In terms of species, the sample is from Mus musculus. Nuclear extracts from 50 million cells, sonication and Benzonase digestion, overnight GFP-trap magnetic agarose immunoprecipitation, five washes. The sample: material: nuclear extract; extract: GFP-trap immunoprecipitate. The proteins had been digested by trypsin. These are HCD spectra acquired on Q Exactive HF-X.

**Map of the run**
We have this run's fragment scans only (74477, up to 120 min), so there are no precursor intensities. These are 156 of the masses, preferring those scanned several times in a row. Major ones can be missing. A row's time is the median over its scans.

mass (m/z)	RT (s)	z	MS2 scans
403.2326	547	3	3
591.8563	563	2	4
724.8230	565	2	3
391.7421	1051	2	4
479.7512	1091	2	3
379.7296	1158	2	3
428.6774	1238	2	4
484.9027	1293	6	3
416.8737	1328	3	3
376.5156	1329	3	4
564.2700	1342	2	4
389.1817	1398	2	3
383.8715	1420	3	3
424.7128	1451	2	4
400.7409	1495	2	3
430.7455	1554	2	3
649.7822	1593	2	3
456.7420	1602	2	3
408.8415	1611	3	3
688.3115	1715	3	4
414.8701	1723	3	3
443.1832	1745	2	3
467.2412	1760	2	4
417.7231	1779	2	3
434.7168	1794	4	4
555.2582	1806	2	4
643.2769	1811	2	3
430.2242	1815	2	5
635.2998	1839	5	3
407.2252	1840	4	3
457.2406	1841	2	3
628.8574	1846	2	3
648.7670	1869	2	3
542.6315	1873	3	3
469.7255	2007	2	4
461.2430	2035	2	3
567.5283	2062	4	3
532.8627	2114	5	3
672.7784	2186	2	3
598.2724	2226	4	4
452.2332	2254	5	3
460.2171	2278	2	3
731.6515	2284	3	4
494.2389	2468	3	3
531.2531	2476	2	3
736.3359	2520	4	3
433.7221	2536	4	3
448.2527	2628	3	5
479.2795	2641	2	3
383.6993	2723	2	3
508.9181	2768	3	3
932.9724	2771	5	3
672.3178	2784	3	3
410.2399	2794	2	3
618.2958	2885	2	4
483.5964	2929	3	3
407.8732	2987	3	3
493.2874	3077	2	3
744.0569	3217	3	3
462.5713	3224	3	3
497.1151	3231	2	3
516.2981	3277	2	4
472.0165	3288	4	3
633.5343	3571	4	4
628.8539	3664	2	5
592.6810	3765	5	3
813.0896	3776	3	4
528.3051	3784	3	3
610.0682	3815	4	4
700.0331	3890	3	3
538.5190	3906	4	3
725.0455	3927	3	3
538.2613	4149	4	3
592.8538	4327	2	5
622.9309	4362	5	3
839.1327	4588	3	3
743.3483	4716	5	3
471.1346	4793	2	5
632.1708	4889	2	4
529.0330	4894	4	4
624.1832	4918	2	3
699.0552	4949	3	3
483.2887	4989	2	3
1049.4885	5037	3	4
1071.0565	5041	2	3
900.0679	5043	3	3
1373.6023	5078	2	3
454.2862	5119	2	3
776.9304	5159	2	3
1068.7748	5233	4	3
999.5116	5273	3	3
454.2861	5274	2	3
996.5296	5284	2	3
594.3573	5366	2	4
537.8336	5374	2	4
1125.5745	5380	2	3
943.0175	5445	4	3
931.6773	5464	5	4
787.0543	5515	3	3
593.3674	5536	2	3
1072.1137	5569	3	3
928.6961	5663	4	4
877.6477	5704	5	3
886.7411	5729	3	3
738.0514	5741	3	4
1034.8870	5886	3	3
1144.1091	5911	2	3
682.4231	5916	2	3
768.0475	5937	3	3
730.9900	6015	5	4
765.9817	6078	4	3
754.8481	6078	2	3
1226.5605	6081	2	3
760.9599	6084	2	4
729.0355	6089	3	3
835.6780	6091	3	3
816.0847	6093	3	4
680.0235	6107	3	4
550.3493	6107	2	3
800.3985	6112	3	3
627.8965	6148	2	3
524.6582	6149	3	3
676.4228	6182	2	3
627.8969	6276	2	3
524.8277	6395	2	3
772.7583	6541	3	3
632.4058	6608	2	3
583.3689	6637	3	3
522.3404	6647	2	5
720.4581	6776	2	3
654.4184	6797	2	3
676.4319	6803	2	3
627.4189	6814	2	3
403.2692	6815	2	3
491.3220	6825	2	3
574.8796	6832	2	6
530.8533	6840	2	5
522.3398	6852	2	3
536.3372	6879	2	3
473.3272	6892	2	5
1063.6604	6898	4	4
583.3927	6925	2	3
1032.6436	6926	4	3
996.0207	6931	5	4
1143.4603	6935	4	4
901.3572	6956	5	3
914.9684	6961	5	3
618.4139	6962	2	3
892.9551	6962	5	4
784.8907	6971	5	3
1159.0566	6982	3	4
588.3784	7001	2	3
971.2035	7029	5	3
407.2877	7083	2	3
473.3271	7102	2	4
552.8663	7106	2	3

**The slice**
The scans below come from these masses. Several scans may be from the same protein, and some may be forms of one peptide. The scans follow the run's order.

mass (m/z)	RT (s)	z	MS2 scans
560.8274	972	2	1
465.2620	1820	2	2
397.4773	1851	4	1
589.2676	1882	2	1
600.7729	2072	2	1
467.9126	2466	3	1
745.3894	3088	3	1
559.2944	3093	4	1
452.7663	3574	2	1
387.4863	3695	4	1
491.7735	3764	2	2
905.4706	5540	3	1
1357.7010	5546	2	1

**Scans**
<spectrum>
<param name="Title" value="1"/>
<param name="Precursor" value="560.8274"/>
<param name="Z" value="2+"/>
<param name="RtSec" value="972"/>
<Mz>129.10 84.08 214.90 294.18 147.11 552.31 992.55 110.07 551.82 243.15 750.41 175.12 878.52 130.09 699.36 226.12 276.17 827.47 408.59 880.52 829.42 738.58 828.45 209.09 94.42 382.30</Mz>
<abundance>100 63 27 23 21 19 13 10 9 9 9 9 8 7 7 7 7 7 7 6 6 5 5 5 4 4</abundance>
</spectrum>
Assigned peaks: K-NH3 immonium 84.08, y1-H2O 129.10, y1-NH3 130.09, y1 147.11, b2-NH3 226.12, b2 243.15, y2-H2O 276.17, y2 294.18, prec-H2O²⁺ 551.82, prec-NH3²⁺ 552.31, y6 750.41, b7 827.47, y7 878.52, y8 992.55
Best hit: KNKDNVKFK (0.99)
Protein: Large ribosomal subunit protein eL38 (Rpl38, Q9JJI8)

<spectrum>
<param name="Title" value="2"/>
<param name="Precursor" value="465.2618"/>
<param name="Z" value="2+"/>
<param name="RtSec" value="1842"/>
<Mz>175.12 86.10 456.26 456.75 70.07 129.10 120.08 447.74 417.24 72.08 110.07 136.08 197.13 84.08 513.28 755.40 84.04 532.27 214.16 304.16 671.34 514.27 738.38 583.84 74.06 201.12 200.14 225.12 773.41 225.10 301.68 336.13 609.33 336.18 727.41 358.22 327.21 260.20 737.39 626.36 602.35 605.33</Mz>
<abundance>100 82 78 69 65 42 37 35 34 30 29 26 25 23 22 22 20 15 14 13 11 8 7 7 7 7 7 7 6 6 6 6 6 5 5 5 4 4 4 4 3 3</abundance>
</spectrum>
Assigned peaks: E-H2O immonium 84.04, L/I immonium 86.10, y1 175.12, a2 214.16, b2-NH3 225.12, y5-NH3²⁺ 336.18, y3 417.24, prec-H2O²⁺ 456.26, prec-NH3²⁺ 456.75, b4 513.28, y4 532.27, y5-NH3 671.34, a6 727.41, b6-H2O 737.39, b6-NH3 738.38, b6 755.40
Best hit: QLRDELR (0.35); or RIQDLER (0.10); or RLQDLER (0.10)

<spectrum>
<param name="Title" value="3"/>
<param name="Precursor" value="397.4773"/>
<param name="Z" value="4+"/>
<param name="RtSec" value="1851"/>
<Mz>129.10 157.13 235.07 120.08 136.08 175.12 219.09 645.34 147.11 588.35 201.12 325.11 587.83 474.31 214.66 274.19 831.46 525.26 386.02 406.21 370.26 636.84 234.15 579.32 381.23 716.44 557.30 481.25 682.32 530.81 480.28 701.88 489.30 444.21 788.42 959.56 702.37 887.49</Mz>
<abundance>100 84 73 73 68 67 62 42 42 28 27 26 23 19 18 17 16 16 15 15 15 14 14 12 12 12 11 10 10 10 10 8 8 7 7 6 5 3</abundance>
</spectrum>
Assigned peaks: a2 157.13, y1 175.12, y2 274.19, internal-LDNT 444.21, y4 474.31, y8²⁺ 480.28, y9²⁺ 530.81, b10²⁺ 557.30, y10-NH3²⁺ 579.32, y10²⁺ 587.83, y5 588.35, y11-NH3²⁺ 636.84, y11²⁺ 645.34, y12²⁺ 701.88, y6 716.44, y7 831.46, y8 959.56
Best hit: ALLDNTKDKNTVVR (0.99)
Protein: Stalled ribosome sensor GCN1 (Gcn1, E9PVA8)

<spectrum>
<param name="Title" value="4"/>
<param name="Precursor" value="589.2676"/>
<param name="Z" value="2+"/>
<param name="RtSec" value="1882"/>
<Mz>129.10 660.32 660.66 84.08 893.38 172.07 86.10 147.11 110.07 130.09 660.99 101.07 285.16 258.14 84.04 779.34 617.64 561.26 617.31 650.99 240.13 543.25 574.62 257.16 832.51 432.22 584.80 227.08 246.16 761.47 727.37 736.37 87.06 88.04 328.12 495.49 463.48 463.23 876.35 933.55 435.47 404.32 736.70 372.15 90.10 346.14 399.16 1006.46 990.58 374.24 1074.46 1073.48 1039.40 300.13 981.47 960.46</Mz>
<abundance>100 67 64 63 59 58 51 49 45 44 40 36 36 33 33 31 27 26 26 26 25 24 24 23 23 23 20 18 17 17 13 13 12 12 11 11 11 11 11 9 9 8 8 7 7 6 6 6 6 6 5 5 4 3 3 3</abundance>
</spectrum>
Assigned peaks: E-H2O immonium 84.04, L/I immonium 86.10, a1 87.06, b2 172.07, y2 246.16, a3 257.16, b3 285.16, y4 432.22, y5-H2O 543.25, y5 561.26, y7 779.34, y8-NH3 876.35, y8 893.38, y9 1006.46
Best hit: NGLNSMEGEAR (0.99)
Protein: BTB/POZ domain-containing protein KCTD3 (Kctd3, Q8BFX3)

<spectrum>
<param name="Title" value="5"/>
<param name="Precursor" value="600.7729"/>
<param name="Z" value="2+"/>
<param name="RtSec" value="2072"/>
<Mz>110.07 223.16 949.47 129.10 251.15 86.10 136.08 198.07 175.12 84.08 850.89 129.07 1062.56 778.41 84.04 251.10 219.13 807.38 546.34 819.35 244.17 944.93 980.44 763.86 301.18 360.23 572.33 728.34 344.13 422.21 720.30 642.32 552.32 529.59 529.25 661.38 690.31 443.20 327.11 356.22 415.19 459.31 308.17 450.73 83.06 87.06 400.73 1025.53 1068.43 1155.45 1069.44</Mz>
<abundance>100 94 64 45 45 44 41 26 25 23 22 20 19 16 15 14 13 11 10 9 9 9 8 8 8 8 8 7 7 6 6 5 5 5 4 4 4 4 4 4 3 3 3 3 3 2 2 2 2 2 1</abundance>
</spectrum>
Assigned peaks: E-H2O immonium 84.04, K-NH3 immonium 84.08, L/I immonium 86.10, Y immonium 136.08, y2 219.13, b7 690.31, b8 819.35, b10 1069.44
Best hit: KSDSSGQEYSL (0.90)
Protein: BTB/POZ domain-containing protein KCTD3 (Kctd3, Q8BFX3)
Another precursor seems to contribute: HIGNPEYLTR/2 at m/z 600.31, with y1 175.12, b2 251.15, b3 308.17, b4 422.21, y6 778.41, y8 949.47, y9 1062.56

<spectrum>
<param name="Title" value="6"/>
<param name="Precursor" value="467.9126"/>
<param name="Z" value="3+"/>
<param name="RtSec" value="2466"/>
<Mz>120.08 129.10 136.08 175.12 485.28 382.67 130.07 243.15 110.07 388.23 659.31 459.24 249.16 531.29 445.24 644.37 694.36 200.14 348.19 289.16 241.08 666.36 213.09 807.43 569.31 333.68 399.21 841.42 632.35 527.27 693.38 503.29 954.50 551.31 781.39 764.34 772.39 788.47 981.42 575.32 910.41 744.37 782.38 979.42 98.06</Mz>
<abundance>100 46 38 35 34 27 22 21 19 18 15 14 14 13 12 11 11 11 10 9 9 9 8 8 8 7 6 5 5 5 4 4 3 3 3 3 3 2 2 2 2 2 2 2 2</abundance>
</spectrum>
Assigned peaks: no ion series assigned
Best hit: unknown

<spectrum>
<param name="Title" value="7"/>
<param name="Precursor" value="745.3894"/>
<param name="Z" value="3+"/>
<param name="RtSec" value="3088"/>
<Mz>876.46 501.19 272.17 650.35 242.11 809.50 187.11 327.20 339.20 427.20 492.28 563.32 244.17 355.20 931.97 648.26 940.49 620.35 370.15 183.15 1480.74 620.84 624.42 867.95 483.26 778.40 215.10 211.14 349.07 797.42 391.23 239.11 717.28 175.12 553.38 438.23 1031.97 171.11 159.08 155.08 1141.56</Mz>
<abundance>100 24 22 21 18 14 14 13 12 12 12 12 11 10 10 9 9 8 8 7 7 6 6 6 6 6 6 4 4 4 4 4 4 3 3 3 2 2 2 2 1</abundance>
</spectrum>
Assigned peaks: internal-GP 155.08, internal-SA 159.08, y1 175.12, internal-PL-CO 183.15, internal-PL 211.14, b3 242.11, y2 272.17, a4 327.20, internal-PLQ 339.20, b4 355.20, b5 483.26, y11²⁺ 620.35, y14²⁺ 778.40, y16-NH3²⁺ 867.95, y16²⁺ 876.46, y17-NH3²⁺ 931.97, y17²⁺ 940.49
Best hit: SGPLQPVNSDSALNSRPLEPR (0.90)
Protein: Rac GTPase-activating protein 1 (Racgap1, Q9WVM1)

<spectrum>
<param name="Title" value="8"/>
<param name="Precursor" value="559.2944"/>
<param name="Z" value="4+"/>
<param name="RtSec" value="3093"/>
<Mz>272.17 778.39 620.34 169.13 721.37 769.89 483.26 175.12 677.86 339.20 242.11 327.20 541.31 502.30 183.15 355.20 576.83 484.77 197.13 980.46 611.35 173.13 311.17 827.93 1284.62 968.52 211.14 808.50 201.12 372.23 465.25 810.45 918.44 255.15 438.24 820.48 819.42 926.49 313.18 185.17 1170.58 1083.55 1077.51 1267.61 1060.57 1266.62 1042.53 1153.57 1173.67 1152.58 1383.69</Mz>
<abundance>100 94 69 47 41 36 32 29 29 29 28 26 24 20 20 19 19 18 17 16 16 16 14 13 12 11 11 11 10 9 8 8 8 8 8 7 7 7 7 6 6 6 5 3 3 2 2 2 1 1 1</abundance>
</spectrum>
Same neutral mass as scan 7, in a different charge state and at about the same time. The peaks in common include that scan's b3, b4, b5, y1, y2, y11²⁺ and y14²⁺.
Assigned peaks: internal-PV-CO 169.13, y1 175.12, internal-PL-CO 183.15, internal-PV 197.13, internal-PL 211.14, b3 242.11, y2-NH3 255.15, y2 272.17, internal-PVN 311.17, a4 327.20, internal-PLQ 339.20, b4 355.20, b5-H2O 465.25, b5 483.26, y8²⁺ 484.77, y9²⁺ 541.31, y10²⁺ 576.83, y5 611.35, y11²⁺ 620.34, y12²⁺ 677.86, y13²⁺ 721.37, y14-NH3²⁺ 769.89, y14²⁺ 778.39, y15-NH3²⁺ 819.42, y15²⁺ 827.93, b13 1266.62
Best hit: SGPLQPVNSDSALNSRPLEPR (0.99)
Protein: Rac GTPase-activating protein 1 (Racgap1, Q9WVM1)

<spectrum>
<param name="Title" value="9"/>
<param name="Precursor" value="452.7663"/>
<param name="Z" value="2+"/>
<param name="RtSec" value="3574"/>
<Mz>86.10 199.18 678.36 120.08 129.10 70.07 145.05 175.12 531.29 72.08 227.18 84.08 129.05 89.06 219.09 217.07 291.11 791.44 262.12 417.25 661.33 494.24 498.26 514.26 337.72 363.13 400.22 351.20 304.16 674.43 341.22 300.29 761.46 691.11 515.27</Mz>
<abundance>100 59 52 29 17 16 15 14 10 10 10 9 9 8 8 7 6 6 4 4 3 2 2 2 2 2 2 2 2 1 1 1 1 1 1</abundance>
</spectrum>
Assigned peaks: L/I immonium 86.10, F immonium 120.08, y1 175.12, a2 199.18, b2 227.18, internal-FN 262.12, y2 304.16, y3-NH3 400.22, y3 417.25, y4-NH3 514.26, y4 531.29, y5-NH3 661.33, y5 678.36, y6 791.44
Best hit: LIFNLER (0.99)
Protein: Zinc finger protein 809 (Zfp809, G3X9G7)

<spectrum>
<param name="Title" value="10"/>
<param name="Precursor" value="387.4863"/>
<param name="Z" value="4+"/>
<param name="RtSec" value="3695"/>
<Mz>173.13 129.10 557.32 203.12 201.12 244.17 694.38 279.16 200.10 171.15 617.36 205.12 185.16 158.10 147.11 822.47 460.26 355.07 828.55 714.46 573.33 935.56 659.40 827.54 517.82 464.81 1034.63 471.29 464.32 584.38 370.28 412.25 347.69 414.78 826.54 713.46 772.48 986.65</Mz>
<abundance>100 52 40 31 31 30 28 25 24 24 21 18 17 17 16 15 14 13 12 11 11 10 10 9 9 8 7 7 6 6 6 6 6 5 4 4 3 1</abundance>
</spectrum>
Assigned peaks: a2 173.13, internal-AQ 200.10, b2 201.12, y4²⁺ 279.16, y5²⁺ 347.69, y8²⁺ 517.82, y4 557.32, y9-NH3²⁺ 573.33, y10²⁺ 617.36, y5 694.38, y6 822.47, y7 935.56, y8 1034.63
Best hit: LSLAQVLKHPWVR (0.99)
Protein: Aurora kinase C (Aurkc, O88445)

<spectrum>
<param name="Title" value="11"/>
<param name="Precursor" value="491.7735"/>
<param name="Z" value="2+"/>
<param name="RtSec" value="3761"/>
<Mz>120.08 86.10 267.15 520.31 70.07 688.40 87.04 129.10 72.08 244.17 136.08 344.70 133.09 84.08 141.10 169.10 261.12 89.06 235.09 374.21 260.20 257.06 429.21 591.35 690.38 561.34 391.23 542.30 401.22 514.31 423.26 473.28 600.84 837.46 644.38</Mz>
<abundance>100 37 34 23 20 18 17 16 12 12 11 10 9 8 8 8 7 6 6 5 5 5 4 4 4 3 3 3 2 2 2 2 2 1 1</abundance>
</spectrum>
Assigned peaks: P immonium 70.07, K-NH3 immonium 84.08, L/I immonium 86.10, F immonium 120.08, y1-H2O 129.10, Y immonium 136.08, internal-PA-CO 141.10, internal-PA 169.10, y2 260.20, internal-PY 261.12, a2 267.15, y6²⁺ 344.70, internal-PYL 374.21, y3 423.26, internal-PAPY 429.21, y4 520.31, internal-PAPYL 542.30, y5 591.35, y6 688.40
Best hit: FFPAPYLK (0.99)
Protein: Rac GTPase-activating protein 1 (Racgap1, Q9WVM1)

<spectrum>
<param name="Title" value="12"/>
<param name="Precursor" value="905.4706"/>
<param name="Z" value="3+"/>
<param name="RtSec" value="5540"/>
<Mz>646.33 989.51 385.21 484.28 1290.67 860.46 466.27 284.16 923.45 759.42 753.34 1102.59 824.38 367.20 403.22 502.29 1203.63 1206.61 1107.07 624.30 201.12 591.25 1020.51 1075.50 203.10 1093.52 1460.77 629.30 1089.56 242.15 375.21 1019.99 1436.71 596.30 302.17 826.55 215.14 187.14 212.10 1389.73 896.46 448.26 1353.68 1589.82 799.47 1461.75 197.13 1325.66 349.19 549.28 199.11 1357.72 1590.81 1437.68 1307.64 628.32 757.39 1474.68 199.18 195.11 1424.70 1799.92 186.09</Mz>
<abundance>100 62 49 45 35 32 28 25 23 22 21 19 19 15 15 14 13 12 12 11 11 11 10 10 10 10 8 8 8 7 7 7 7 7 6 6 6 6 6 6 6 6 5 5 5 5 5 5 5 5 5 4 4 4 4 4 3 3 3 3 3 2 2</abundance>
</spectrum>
Assigned peaks: internal-TI-CO 187.14, internal-VP 197.13, internal-TV 201.12, b2 203.10, internal-GGP 212.10, internal-TI 215.14, b3-H2O 284.16, b3 302.17, b4-H2O 385.21, b4 403.22, b5-H2O 484.28, b5 502.29, y4 549.28, y5-H2O 628.32, y5-NH3 629.30, y5 646.33, y6 759.42, y7 860.46, y8 989.51, y9 1102.59, y21²⁺ 1107.07, y10 1203.63, y11 1290.67, b14-H2O 1307.64, b14 1325.66, y12 1389.73, y13 1460.77, y14 1589.82
Best hit: TTVTVPSDGGPIEAVSTIETLPSWTR (0.99)
Protein: Rac GTPase-activating protein 1 (Racgap1, Q9WVM1)

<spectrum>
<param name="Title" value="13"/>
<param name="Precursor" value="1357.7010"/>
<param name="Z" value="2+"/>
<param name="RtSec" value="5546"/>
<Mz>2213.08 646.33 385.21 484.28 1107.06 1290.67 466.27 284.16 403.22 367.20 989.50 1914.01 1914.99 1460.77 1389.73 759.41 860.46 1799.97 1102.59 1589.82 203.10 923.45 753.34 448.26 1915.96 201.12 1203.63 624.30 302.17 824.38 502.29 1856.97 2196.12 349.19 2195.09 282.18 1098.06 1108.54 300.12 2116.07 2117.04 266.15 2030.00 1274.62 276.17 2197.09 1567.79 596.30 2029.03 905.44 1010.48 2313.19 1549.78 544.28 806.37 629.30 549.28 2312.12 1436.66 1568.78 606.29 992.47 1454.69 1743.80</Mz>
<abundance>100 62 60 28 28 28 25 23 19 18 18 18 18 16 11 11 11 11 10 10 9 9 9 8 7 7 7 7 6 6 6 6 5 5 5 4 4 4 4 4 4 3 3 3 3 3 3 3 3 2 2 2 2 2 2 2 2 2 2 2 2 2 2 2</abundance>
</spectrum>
The same neutral mass as scan 12, in a different charge state and at about the same time. The peaks in common include scan 12's y8, y9, y10, y11, y12, y13, y14 and y21²⁺.
Assigned peaks: internal-TV 201.12, b2 203.10, y2 276.17, b3-H2O 284.16, internal-PSD 300.12, b3 302.17, b4-H2O 385.21, b4 403.22, b5-H2O 484.28, b5 502.29, y4 549.28, y5-NH3 629.30, y5 646.33, y6 759.41, y7 860.46, y8 989.50, y9 1102.59, y21²⁺ 1107.06, y10 1203.63, y11 1290.67, y12 1389.73, y13 1460.77, y14 1589.82, y16 1799.97, y17 1856.97, y18 1914.01, y19 2029.03, y20 2116.07, y21-H2O 2195.09
Best hit: TTVTVPSDGGPIEAVSTIETLPSWTR (0.99)
Protein: Rac GTPase-activating protein 1 (Racgap1, Q9WVM1)

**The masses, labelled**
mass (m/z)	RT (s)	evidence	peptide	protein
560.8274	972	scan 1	KNKDNVKFK	Rpl38
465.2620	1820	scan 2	QLRDELR (only a guess)	-
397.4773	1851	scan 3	ALLDNTKDKNTVVR	Gcn1
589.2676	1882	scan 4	NGLNSMEGEAR	Kctd3
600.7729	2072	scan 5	KSDSSGQEYSL	Kctd3
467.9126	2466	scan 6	unassigned	-
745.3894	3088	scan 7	SGPLQPVNSDSALNSRPLEPR	Racgap1
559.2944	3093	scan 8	SGPLQPVNSDSALNSRPLEPR	Racgap1
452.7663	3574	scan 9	LIFNLER	Zfp809
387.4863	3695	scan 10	LSLAQVLKHPWVR	Aurkc
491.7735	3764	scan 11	FFPAPYLK	Racgap1
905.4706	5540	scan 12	TTVTVPSDGGPIEAVSTIETLPSWTR	Racgap1
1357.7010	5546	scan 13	TTVTVPSDGGPIEAVSTIETLPSWTR	Racgap1

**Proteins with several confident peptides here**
- Scans 4 and 5: 2 peptides of BTB/POZ domain-containing protein KCTD3 (Kctd3, Q8BFX3). These scans cover residues 151-161 and 805-815 of its 815 residues.
- Scans 7, 8, 11, 12 and 13: 3 peptides of Rac GTPase-activating protein 1 (Racgap1, Q9WVM1). These scans cover residues 220-245, 250-270 and 621-628 of its 628 residues.